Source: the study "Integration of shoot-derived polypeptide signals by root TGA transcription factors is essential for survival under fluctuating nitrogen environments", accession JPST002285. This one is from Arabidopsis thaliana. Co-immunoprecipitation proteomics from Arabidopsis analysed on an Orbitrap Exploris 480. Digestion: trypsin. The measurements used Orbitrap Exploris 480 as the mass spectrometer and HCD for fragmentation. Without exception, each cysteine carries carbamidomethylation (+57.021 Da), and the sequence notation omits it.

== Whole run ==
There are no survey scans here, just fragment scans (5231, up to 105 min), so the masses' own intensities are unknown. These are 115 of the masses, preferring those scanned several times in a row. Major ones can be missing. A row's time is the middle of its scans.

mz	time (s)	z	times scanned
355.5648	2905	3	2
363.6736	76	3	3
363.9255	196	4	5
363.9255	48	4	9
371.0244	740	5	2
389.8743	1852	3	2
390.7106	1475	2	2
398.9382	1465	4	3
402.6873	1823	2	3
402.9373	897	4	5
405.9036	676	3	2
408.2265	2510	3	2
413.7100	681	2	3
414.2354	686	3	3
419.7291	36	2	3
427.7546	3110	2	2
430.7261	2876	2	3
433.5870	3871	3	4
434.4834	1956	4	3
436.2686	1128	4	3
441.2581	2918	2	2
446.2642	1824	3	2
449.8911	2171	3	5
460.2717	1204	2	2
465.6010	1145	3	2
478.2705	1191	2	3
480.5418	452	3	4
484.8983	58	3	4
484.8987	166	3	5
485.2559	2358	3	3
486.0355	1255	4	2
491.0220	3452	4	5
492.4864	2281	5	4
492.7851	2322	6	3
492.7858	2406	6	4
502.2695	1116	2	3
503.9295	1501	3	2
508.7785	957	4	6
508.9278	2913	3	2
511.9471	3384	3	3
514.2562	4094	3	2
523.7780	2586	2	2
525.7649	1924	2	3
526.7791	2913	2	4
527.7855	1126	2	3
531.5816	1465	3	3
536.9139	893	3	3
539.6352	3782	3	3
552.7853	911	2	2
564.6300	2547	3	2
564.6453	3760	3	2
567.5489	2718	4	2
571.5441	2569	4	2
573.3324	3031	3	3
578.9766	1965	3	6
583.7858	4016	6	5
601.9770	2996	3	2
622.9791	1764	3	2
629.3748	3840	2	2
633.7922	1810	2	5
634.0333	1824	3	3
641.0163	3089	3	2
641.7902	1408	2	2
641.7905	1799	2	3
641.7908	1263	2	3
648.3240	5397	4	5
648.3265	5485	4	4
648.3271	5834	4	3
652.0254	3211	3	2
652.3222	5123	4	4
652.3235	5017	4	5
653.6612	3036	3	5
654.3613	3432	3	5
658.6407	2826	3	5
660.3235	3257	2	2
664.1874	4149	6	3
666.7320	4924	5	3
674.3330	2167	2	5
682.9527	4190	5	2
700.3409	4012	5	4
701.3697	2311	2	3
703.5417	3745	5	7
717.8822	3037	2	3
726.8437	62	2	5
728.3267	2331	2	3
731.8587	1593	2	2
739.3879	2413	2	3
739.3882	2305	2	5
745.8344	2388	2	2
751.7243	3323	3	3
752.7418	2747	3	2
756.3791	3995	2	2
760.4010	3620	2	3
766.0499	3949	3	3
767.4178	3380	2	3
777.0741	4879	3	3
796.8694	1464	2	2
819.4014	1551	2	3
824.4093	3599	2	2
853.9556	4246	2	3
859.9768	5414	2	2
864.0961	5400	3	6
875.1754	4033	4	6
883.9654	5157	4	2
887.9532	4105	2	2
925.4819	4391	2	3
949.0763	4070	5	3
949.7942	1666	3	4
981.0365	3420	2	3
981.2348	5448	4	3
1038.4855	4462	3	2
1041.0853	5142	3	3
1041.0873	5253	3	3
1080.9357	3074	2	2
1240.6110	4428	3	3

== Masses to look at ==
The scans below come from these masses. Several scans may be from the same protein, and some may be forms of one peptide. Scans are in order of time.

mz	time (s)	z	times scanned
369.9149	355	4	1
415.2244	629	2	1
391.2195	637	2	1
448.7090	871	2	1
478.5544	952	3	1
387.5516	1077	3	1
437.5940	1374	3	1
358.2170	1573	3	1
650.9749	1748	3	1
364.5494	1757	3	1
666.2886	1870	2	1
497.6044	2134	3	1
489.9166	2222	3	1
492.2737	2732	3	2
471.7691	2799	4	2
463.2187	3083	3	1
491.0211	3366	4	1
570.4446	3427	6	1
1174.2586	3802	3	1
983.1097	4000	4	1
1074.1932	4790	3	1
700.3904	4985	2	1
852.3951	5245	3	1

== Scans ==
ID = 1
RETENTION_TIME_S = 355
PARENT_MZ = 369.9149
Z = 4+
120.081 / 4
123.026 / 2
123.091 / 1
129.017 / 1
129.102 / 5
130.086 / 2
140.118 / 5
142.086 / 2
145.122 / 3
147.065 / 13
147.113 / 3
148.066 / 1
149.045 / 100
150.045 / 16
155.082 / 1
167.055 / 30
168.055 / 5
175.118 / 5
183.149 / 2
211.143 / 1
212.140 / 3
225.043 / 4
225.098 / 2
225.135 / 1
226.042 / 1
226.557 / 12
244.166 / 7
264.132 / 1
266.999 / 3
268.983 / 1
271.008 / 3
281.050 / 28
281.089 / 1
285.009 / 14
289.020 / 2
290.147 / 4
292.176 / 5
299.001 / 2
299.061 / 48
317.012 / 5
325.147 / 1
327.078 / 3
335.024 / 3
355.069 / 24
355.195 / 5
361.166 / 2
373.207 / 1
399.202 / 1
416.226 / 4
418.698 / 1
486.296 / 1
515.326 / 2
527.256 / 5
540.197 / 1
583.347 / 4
Putative IDs: none found

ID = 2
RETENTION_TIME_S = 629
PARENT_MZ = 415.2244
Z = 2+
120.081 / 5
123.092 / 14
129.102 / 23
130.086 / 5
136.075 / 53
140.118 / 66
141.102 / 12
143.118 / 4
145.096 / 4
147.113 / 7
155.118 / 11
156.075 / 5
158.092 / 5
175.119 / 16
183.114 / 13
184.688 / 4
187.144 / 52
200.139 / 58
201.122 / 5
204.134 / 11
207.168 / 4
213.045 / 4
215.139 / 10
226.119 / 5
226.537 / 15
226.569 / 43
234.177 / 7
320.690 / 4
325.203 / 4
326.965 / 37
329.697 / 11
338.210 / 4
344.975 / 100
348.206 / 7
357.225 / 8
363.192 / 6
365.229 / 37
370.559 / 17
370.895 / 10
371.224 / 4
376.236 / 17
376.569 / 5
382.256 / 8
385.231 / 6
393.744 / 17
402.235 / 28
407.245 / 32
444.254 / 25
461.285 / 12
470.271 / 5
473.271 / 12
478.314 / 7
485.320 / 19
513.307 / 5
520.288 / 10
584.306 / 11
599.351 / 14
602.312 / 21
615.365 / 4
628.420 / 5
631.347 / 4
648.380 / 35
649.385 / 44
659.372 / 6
Putative IDs:
1) NIEAPTGK | very likely, 90%
Ions assigned: y1-H2O 129.102, y1-NH3 130.086, y1 147.113, a2 200.139, y2 204.134, y4 402.235, y5 473.271, y6-H2O 584.306, y6 602.312

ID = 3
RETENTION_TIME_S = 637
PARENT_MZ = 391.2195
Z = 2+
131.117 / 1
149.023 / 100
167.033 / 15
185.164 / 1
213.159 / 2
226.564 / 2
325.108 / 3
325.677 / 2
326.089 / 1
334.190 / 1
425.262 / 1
Putative IDs:
1) GDALHIR | toss-up, 60%
Ions assigned: y3 425.262

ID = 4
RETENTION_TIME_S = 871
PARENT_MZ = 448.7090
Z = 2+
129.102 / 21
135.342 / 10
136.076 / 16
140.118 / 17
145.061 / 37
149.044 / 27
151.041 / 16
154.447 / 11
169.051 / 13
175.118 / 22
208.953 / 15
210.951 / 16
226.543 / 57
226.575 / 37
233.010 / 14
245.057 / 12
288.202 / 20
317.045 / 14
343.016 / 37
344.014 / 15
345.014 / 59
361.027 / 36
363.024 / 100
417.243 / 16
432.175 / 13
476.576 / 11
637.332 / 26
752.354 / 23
Putative IDs:
1) SGDGYEIR | near certain, 99%
Ions assigned: Y immonium 136.076, b2 145.061, y1 175.118, y2 288.202, y3 417.243, y5 637.332, y6 752.354

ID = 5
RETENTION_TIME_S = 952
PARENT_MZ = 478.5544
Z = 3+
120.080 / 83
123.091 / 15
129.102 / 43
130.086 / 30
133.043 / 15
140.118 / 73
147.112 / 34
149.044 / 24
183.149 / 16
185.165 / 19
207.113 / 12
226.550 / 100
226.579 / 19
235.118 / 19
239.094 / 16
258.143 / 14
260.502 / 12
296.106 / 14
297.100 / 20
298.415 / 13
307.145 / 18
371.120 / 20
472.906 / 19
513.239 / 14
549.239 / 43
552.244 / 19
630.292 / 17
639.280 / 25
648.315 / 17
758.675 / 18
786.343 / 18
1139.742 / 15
Putative IDs:
1) HPGQEVFSGSTCK | near certain, 99%
Ions assigned: F immonium 120.080, y1-H2O 129.102, y1-NH3 130.086, C(cam) immonium 133.043, y1 147.112, b2 235.118, y2 307.145, b5 549.239, y5 552.244, b6-H2O 630.292, y6 639.280, b6 648.315, y7 786.343

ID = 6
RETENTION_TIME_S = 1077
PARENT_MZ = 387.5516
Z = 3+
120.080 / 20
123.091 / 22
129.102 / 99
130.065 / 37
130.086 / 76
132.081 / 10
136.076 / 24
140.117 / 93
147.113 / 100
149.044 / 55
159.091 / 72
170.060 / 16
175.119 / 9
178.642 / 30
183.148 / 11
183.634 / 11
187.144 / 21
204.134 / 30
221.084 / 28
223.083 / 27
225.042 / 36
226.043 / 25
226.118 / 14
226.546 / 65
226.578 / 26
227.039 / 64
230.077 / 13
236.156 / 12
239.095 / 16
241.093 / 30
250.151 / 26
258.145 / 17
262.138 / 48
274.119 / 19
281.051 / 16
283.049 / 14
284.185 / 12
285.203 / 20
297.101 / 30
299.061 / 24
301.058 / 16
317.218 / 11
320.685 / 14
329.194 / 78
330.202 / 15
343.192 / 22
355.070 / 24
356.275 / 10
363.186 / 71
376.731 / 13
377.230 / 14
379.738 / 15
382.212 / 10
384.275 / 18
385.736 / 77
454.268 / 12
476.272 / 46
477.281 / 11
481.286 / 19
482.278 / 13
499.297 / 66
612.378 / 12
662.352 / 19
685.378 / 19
Putative IDs:
1) RKVDWLTDK | near certain, 99%
Ions assigned: y1-H2O 129.102, y1-NH3 130.086, y1 147.113, W immonium 159.091, b3-H2O++ 183.634, b4++ 250.151, y2 262.138, b2 285.203, b5++ 343.192, a3 356.275, y3 363.186, b3 384.275, y4 476.272, b4-H2O 481.286, b4-NH3 482.278, b4 499.297, y5 662.352, b5 685.378

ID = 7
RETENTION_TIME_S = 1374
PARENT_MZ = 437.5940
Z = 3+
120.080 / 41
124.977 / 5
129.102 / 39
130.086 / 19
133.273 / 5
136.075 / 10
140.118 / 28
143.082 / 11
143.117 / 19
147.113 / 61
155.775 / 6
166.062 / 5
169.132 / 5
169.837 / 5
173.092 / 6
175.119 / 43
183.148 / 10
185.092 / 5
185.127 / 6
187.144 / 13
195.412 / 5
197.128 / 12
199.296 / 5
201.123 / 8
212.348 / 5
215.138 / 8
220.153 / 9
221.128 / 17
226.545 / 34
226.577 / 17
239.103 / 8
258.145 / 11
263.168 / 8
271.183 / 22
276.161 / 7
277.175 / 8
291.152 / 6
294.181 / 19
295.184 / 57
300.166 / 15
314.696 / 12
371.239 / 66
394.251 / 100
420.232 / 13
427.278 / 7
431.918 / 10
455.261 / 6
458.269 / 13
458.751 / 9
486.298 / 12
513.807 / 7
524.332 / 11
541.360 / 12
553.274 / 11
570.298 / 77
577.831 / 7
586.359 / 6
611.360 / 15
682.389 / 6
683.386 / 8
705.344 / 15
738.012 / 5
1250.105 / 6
Putative IDs:
1) RQAVDISPLRR | near certain, 99%
Ions assigned: y1 175.119, y4++ 271.183, y5++ 314.696, y6++ 371.239, y3-NH3 427.278, precursor-NH3+++ 431.918, y9++ 513.807, y4-NH3 524.332, y4 541.360, b5-NH3 553.274, b5 570.298, y10++ 577.831, y5-NH3 611.360, b6 683.386

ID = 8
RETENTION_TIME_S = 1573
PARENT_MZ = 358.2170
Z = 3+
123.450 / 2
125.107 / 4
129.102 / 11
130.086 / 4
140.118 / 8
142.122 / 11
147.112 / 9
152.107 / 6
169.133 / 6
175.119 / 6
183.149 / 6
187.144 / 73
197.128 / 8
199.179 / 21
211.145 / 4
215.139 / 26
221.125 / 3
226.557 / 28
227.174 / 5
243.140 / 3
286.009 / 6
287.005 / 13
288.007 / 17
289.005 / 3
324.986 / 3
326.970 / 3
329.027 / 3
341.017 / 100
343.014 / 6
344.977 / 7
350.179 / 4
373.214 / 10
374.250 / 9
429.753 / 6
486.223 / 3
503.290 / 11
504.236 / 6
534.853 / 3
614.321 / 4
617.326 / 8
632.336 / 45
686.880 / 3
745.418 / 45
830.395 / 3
Putative IDs:
1) LTIIEEARK | near certain, 99%
Ions assigned: y1-H2O 129.102, y1-NH3 130.086, y1 147.112, a2 187.144, b2-H2O 197.128, internal-II-CO 199.179, b2 215.139, internal-II 227.174, y6++ 373.214, y3 374.250, y7++ 429.753, y4 503.290, y5-H2O 614.321, y5 632.336, y6 745.418

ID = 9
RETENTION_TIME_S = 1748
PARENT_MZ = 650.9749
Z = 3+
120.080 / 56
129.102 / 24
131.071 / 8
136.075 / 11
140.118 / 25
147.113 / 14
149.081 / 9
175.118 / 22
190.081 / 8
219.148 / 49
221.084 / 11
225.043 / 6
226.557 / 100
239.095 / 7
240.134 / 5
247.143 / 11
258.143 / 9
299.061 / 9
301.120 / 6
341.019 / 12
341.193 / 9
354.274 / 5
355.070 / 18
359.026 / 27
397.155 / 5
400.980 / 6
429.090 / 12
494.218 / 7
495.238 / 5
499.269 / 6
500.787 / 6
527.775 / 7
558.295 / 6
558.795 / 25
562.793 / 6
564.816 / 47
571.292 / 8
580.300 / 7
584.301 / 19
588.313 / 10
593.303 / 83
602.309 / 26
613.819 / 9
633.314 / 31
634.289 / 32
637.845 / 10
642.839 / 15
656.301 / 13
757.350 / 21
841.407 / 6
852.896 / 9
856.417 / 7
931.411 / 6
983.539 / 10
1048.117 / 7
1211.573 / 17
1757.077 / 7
Putative IDs:
1) FVYDKSPEEVTGEEHGK | very likely, 90%
Ions assigned: F immonium 120.080, y1-H2O 129.102, Y immonium 136.075, y1 147.113, a2 219.148, internal-VTG-H2O 240.134, b2 247.143, internal-VTG 258.143, y3 341.193, y6 656.301, y7 757.350, y15++ 852.896, y8 856.417

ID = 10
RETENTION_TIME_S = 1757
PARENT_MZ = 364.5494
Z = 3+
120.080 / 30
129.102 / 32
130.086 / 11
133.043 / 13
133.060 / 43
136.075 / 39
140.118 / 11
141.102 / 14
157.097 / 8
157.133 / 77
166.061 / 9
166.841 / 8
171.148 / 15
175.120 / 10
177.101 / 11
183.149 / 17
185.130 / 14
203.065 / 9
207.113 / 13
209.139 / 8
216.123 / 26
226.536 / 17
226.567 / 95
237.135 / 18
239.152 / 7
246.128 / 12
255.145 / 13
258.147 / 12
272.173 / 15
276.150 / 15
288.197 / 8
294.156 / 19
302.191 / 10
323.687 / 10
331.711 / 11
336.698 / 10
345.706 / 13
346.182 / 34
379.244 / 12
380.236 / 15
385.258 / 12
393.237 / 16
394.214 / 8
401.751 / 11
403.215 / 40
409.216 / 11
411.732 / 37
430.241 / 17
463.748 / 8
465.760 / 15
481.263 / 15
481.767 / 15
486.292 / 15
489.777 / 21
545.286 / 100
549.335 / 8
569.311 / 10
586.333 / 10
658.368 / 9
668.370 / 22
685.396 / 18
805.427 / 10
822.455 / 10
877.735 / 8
Putative IDs:
1) IGVHVRPLSN | near certain, 99%
Ions assigned: y1 133.060, y2-NH3 203.065, internal-GVH 294.156, b6++ 331.711, b7++ 380.236, internal-HVR 393.237, y7-NH3++ 403.215, y7++ 411.732, y9-NH3++ 481.263, y9-NH3++ isotope 481.767, y9++ 489.777, y5-NH3 569.311, y5 586.333, y6-NH3 668.370, y6 685.396, y7-NH3 805.427, y7 822.455

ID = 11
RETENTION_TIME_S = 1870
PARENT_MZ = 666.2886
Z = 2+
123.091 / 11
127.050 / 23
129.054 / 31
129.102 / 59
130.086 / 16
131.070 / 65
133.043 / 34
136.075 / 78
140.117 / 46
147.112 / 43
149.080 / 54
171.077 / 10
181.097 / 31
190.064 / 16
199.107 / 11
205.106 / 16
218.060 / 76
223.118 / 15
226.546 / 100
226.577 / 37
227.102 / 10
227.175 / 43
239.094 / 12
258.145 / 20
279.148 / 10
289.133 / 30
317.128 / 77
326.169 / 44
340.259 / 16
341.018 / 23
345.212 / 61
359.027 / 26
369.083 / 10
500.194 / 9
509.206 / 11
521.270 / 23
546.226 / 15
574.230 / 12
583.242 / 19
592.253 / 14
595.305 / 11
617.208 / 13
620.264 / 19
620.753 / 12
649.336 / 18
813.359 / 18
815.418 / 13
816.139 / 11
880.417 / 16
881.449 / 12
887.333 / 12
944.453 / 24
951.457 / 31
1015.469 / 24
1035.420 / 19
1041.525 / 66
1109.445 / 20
Putative IDs:
1) CGVAM(ox)MASYPTK | toss-up, 55%
2) CGVAMM(ox)ASYPTK | long shot, 35%
The doubt is over which residue is modified.
Ions assigned (top candidate): y1-H2O 129.102, y1-NH3 130.086, a1 133.043, Y immonium 136.075, y1 147.112, a2 190.064, b2 218.060, a3 289.133, b3 317.128, y3 345.212, y5 595.305, y8-CH4SO 880.417, y9-CH4SO 951.457, y9 1015.469

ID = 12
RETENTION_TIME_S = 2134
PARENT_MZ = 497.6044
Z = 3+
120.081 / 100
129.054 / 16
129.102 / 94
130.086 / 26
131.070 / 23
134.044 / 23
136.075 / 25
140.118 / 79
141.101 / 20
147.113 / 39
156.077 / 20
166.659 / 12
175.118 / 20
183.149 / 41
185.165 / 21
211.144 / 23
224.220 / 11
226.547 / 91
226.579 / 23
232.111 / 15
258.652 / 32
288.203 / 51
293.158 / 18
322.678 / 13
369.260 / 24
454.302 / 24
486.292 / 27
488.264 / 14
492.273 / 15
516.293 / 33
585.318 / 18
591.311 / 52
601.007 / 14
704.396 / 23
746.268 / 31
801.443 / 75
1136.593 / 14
Putative IDs:
1) RVIM(ox)SSPLSTDLR | near certain, 99%
Ions assigned: b2-NH3++ 120.081, y1 175.118, b4++ 258.652, y2 288.203, b5-H2O++ 293.158, b3 369.260, y9++ 488.264, b4 516.293, b5-H2O 585.318, y5 591.311, y6 704.396, y7 801.443

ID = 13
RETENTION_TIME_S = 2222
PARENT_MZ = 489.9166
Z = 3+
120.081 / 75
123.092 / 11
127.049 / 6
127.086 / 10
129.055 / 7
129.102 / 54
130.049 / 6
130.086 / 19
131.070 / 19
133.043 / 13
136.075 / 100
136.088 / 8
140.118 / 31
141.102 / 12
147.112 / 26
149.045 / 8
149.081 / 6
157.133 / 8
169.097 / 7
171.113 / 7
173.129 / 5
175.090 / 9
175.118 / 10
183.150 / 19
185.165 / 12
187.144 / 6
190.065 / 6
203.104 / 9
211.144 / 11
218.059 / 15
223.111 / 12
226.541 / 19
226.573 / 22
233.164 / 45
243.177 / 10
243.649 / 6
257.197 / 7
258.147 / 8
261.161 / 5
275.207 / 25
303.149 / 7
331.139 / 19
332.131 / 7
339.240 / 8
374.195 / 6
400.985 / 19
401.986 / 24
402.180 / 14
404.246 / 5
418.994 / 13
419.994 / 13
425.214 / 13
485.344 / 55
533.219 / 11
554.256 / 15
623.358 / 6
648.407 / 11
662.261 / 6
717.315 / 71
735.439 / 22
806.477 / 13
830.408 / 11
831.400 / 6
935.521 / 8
Putative IDs:
1) CGIAMEASYPIKK | near certain, 99%
Ions assigned: y1-H2O 129.102, y1-NH3 130.086, a1 133.043, Y immonium 136.075, y1 147.112, a2 190.065, b2 218.059, y4++ 243.177, y2-H2O 257.197, y2 275.207, a3 303.149, b3 331.139, internal-PIK 339.240, b4 402.180, y4 485.344, b5 533.219, y5 648.407, b6 662.261, y6 735.439, y7 806.477, y8 935.521

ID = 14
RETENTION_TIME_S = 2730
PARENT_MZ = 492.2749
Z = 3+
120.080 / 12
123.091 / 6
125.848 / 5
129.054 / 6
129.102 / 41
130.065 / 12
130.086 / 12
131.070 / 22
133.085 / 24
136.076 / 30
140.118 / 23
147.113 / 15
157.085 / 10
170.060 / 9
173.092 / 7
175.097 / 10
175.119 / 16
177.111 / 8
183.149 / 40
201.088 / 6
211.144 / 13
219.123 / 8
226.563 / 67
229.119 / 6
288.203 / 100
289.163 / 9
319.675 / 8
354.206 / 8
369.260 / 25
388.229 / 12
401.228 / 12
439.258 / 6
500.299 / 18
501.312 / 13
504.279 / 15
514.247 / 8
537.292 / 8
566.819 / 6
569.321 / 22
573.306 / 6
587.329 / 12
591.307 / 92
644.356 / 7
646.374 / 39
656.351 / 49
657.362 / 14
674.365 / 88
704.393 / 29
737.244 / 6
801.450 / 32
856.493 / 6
Compared with scan 12, the neutral mass is about 15.99 Da lighter. Recurring here: that scan's b3, y1, y2, y5, y6 and y7. Moved by the same mass: scan 12's b4 to 500.299.
Putative IDs:
1) RVIMSSPLSTDLR | near certain, 99%
Ions assigned: b2-NH3++ 120.080, y1 175.119, internal-PL-CO 183.149, internal-PL 211.144, internal-DL 229.119, y2 288.203, b3 369.260, y7++ 401.228, b4 500.299, y4 504.279, internal-PLSTD 514.247, b5-H2O 569.321, y5-H2O 573.306, b5 587.329, y5 591.307, a6 646.374, b6-H2O 656.351, b6 674.365, y6 704.393, y7 801.450

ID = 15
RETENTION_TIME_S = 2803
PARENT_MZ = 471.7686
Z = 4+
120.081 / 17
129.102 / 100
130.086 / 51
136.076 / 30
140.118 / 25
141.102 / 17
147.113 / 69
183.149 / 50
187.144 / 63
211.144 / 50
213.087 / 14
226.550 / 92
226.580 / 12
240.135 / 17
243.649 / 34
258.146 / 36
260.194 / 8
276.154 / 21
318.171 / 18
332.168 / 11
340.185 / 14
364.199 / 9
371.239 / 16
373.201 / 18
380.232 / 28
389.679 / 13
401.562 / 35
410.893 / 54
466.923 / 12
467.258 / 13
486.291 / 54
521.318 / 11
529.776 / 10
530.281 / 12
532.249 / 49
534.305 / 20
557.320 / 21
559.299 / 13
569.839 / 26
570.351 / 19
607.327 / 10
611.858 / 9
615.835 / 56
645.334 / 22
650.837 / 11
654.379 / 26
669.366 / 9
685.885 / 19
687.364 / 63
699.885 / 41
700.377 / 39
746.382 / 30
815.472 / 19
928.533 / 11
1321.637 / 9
Putative IDs:
1) TIRYPDPLIKPNDTIK | near certain, 99%
Ions assigned: y1-H2O 129.102, y1-NH3 130.086, Y immonium 136.076, y1 147.113, a2 187.144, y2 260.194, b3 371.239, y10+++ 380.232, y9++ 521.318, internal-RYPD 532.249, b4 534.305, y14+++ 557.320, y10++ 569.839, y6-H2O 669.366, y6 687.364, b6 746.382, y7 815.472, y8 928.533

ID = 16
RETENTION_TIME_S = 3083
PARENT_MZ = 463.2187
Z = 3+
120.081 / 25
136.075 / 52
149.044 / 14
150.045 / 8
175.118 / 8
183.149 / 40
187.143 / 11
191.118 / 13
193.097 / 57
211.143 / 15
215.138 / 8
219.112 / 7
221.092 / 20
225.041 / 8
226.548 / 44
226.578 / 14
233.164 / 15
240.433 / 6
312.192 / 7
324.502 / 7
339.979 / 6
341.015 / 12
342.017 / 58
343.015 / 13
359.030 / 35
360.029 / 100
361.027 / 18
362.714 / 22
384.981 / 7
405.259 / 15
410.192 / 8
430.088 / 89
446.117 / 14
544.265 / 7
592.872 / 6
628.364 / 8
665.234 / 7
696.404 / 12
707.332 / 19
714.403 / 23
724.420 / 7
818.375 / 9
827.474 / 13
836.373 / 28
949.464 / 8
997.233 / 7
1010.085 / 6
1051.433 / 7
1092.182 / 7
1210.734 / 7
Putative IDs:
1) GYAFIEYMHTR | near certain, 99%
Ions assigned: F immonium 120.081, Y immonium 136.075, y1 175.118, a2 193.097, b2 221.092, y4 544.265, y5 707.332, y6-H2O 818.375, y6 836.373, y7 949.464

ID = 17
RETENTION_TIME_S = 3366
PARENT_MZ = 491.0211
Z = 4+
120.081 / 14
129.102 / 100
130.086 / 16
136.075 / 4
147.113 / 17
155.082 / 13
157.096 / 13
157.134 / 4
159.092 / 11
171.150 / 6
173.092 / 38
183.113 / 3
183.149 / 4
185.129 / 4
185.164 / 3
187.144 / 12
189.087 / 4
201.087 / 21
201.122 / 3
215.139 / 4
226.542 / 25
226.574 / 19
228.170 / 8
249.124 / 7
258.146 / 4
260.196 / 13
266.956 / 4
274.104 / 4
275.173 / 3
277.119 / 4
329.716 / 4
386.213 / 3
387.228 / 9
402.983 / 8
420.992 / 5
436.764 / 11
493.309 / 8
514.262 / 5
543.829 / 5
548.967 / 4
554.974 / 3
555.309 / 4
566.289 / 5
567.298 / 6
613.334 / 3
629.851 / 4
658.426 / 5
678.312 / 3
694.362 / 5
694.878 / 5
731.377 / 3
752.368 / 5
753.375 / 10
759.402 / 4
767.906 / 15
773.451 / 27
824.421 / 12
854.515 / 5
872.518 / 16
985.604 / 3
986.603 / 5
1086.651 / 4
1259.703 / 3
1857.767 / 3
Putative IDs: no peptide assigned

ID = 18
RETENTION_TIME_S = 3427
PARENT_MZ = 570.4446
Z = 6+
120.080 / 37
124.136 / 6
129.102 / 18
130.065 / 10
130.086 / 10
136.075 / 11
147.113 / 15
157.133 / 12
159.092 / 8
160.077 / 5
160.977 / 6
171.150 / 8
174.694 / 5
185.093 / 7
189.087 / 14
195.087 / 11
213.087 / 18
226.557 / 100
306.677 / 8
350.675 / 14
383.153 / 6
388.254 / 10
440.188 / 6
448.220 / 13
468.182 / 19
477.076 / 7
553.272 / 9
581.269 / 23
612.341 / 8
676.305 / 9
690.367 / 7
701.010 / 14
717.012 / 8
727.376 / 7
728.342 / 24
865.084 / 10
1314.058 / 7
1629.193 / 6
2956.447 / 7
Putative IDs:
1) SENHLFPDAIGHHIQGVTIHDGEWDSHGAIK | very likely, 90%
Ions assigned: F immonium 120.080, y1-H2O 129.102, y1-NH3 130.086, y1 147.113, W immonium 159.092, internal-PD-CO 185.093, a2 189.087, internal-GH 195.087, internal-PD 213.087, y6++ 306.677, y4 388.254, a4 440.188, y8-H2O++ 448.220, b4 468.182, a5 553.272, b5 581.269, y6 612.341, y12++ 676.305, y7 727.376, b6 728.342, y24+++ 865.084

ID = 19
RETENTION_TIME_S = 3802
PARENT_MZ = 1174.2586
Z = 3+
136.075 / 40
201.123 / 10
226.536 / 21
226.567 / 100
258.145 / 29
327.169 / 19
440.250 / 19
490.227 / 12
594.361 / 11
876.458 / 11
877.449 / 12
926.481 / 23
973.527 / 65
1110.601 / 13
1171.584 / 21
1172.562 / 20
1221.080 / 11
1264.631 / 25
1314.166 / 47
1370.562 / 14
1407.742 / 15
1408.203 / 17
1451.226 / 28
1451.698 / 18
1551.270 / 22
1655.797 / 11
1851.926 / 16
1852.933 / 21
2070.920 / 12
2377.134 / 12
Putative IDs:
1) SGLYSLSSVVSVTSSSQPVTCNVAHPATNTKVDK | toss-up, 60%
Ions assigned: Y immonium 136.075, internal-SL 201.123, b3 258.145, b5-H2O 490.227, b9-H2O 876.458, y17++ 926.481, y9 973.527, y10 1110.601, y22++ 1171.584, y24++ 1264.631, y25++ 1314.166, y15 1655.797, y17 1851.926, y17 isotope 1852.933

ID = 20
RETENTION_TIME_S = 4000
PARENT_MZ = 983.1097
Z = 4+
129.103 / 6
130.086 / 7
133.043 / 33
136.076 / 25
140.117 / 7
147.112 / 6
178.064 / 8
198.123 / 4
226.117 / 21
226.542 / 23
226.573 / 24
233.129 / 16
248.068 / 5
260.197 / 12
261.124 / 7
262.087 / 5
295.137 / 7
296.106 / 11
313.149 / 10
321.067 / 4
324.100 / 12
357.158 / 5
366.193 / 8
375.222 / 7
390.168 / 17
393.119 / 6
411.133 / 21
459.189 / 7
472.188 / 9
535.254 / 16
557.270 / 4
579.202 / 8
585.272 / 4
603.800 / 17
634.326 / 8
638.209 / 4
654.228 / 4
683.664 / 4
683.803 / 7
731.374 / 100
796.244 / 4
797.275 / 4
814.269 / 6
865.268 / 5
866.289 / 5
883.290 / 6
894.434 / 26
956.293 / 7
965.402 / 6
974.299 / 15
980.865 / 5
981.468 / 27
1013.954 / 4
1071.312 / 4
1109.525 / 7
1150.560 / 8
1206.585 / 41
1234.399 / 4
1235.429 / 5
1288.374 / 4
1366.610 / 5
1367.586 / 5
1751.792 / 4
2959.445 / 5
Putative IDs:
1) CYSWGCCPYESATCCDDGSSCCPQSYPVCDLK | near certain, 99%
Ions assigned: y1-H2O 129.103, y1-NH3 130.086, a1 133.043, Y immonium 136.076, y1 147.112, internal-PQ-CO 198.123, internal-PQ 226.117, internal-PY-CO 233.129, internal-SC 248.068, y2 260.197, internal-PY 261.124, internal-TC 262.087, internal-PQS-H2O 295.137, a2 296.106, internal-PQS 313.149, internal-CC 321.067, b2 324.100, internal-PVC 357.158, y6++ 366.193, y3 375.222, internal-PYE 390.168, b3-H2O 393.119, b3 411.133, internal-PVCD 472.188, y4 535.254, b4-H2O 579.202, internal-PVCDL 585.272, y10++ 603.800, y5 634.326, b5 654.228, y11++ 683.803, y6 731.374, b6-H2O 796.244, b6 814.269, y7 894.434, b7-H2O 956.293, b7 974.299, y8 981.468, y9 1109.525, y10 1206.585, b9 1234.399, y11 1366.610

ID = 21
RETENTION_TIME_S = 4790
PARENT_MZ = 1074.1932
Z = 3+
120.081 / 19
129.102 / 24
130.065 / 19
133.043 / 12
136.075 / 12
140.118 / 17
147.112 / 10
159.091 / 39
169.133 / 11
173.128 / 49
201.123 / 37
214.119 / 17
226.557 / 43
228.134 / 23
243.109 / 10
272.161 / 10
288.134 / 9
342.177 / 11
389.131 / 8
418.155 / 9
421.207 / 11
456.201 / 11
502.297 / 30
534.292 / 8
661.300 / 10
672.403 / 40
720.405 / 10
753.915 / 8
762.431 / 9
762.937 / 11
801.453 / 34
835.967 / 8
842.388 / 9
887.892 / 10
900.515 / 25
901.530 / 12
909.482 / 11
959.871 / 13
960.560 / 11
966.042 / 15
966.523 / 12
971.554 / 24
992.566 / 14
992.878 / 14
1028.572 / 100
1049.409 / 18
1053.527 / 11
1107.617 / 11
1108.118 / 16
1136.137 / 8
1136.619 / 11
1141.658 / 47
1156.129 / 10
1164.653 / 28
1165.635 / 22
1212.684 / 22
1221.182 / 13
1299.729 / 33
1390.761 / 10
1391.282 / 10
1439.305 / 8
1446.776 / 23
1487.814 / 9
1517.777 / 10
Putative IDs:
1) GAVNPVKDQGSCGSCWAFSAIGAVEGINQIK | near certain, 99%
Ions assigned: F immonium 120.081, y1-H2O 129.102, C(cam) immonium 133.043, y1 147.112, W immonium 159.091, internal-VN 214.119, b3 228.134, internal-NQ 243.109, internal-SAI 272.161, b4 342.177, internal-CWA 418.155, y4 502.297, y6 672.403, y7 801.453, b17++ 887.892, y8 900.515, b9 909.482, y9 971.554, y10 1028.572, b11 1053.527, y11 1141.658, y12 1212.684, y13 1299.729, y14 1446.776

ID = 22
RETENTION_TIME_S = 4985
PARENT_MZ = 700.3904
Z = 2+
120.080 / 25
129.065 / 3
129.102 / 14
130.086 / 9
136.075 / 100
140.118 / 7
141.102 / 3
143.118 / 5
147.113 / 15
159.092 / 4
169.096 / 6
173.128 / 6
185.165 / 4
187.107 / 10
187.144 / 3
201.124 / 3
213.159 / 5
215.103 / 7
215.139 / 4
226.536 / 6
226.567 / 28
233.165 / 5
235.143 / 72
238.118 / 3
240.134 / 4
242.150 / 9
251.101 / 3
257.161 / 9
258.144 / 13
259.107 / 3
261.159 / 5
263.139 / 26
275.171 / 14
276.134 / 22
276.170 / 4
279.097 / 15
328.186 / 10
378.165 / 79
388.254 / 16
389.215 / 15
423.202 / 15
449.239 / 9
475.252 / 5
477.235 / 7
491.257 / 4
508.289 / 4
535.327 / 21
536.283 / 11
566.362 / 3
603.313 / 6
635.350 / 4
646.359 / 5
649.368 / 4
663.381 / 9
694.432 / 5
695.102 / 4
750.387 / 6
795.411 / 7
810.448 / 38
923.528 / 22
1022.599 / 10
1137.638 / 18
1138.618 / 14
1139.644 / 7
Putative IDs:
1) VYDVIFQFIQK | very likely, 90%
Ions assigned: F immonium 120.080, y1-H2O 129.102, y1-NH3 130.086, Y immonium 136.075, y1 147.113, internal-VI-CO 185.165, internal-DV-CO 187.107, internal-VI 213.159, internal-DV 215.103, internal-IF-CO 233.165, a2 235.143, internal-IQ 242.150, internal-YD-CO 251.101, y2-H2O 257.161, y2-NH3 258.144, internal-IF 261.159, b2 263.139, y2 275.171, internal-FQ 276.134, internal-YD 279.097, internal-DVI 328.186, b3 378.165, y3 388.254, internal-IFQ 389.215, internal-FQF 423.202, a4 449.239, internal-DVIF 475.252, b4 477.235, y4 535.327, internal-IFQF 536.283, y5-NH3 646.359, y5 663.381, y6 810.448, y7 923.528, y8 1022.599, y9 1137.638

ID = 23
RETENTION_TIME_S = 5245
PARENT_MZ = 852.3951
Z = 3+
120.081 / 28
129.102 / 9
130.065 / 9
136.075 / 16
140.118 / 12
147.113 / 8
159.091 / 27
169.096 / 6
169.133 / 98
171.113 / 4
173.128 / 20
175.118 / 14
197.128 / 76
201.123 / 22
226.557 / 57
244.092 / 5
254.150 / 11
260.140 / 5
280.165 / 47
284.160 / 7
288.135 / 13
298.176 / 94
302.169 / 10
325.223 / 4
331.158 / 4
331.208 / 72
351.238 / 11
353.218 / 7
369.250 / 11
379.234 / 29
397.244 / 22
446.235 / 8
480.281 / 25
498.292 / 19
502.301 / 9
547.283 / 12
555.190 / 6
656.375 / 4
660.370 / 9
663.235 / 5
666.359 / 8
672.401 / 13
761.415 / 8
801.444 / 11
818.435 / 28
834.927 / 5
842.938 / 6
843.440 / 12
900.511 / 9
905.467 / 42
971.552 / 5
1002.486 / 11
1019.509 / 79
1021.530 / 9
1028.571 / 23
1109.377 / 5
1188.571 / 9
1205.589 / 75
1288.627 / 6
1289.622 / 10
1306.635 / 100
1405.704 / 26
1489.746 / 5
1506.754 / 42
Relative to scan 21, the neutral mass is about 665.39 Da lighter. Recurring here: scan 21's y1, y4, y6, y7, y8, y9 and y10. Moved by the same mass: scan 21's b9 to 244.092 (b2 here).
Putative IDs:
1) DQGSCGSCWAFSAIGAVEGINQIK | very likely, 90%
Ions assigned: F immonium 120.081, y1-H2O 129.102, y1 147.113, W immonium 159.091, b2 244.092, y4 502.301, y6 672.401, y7 801.444, y8 900.511, y9 971.552, y10 1028.571, b10 1109.377

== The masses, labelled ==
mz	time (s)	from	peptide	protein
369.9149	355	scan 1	unassigned	-
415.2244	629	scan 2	NIEAPTGK	RD21B
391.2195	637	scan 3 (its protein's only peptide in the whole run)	GDALHIR (uncertain)	NAI2, if the peptide is right (rests on one peptide)
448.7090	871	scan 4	SGDGYEIR	SOUL-1
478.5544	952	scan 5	HPGQEVFSGSTCK	AHA2 (or a close relative)
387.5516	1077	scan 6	RKVDWLTDK	EIF4A1 (or a close relative)
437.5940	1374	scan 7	RQAVDISPLRR	RPS5A (or a close relative)
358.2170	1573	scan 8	LTIIEEARK	RPS4A (or a close relative)
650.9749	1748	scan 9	FVYDKSPEEVTGEEHGK	PBP1 (or a close relative)
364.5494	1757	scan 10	IGVHVRPLSN	PBP1
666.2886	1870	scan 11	CGVAM(ox)MASYPTK (site uncertain)	RD21C
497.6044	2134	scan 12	RVIM(ox)SSPLSTDLR	RPL26A
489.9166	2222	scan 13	CGIAMEASYPIKK	RD21B
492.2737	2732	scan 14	RVIMSSPLSTDLR	RPL26A
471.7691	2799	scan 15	TIRYPDPLIKPNDTIK	RPS4A (or a close relative)
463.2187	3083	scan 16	GYAFIEYMHTR	RNU1
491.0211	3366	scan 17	unassigned	-
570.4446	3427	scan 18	SENHLFPDAIGHHIQGVTIHDGEWDSHGAIK	MLP328
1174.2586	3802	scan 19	SGLYSLSSVVSVTSSSQPVTCNVAHPATNTKVDK (uncertain)	-
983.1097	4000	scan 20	CYSWGCCPYESATCCDDGSSCCPQSYPVCDLK	RD21C
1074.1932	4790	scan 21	GAVNPVKDQGSCGSCWAFSAIGAVEGINQIK	RD21C
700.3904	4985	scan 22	VYDVIFQFIQK	MLP328
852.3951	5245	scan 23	DQGSCGSCWAFSAIGAVEGINQIK	RD21C

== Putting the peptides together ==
- Scans 2 and 13: 2 peptides of Probable cysteine protease RD21B (RD21B, Q9FMH8). These scans cover residues 335-355 of its 463 residues.
- Scans 8 and 15: 2 peptides of Small ribosomal subunit protein eS4z (RPS4A, Q93VH9). These scans cover residues 146-161 and 246-254 of its 261 residues. Each could also come from a close relative.
- Scans 9 and 10: 2 peptides of PYK10-binding protein 1 (PBP1, O04314). These scans cover residues 191-207 and 289-298 of its 298 residues. 1 of the peptides could also come from a close relative.
- Scans 11, 20, 21 and 23: 4 peptides of Probable cysteine protease RD21C (RD21C, Q9LT78). These scans cover residues 139-169, 335-346 and 385-416 of its 452 residues.
- Scans 18 and 22: 2 peptides of MLP-like protein 328 (MLP328, Q9ZVF3). These scans cover residues 26-56 and 97-107 of its 151 residues.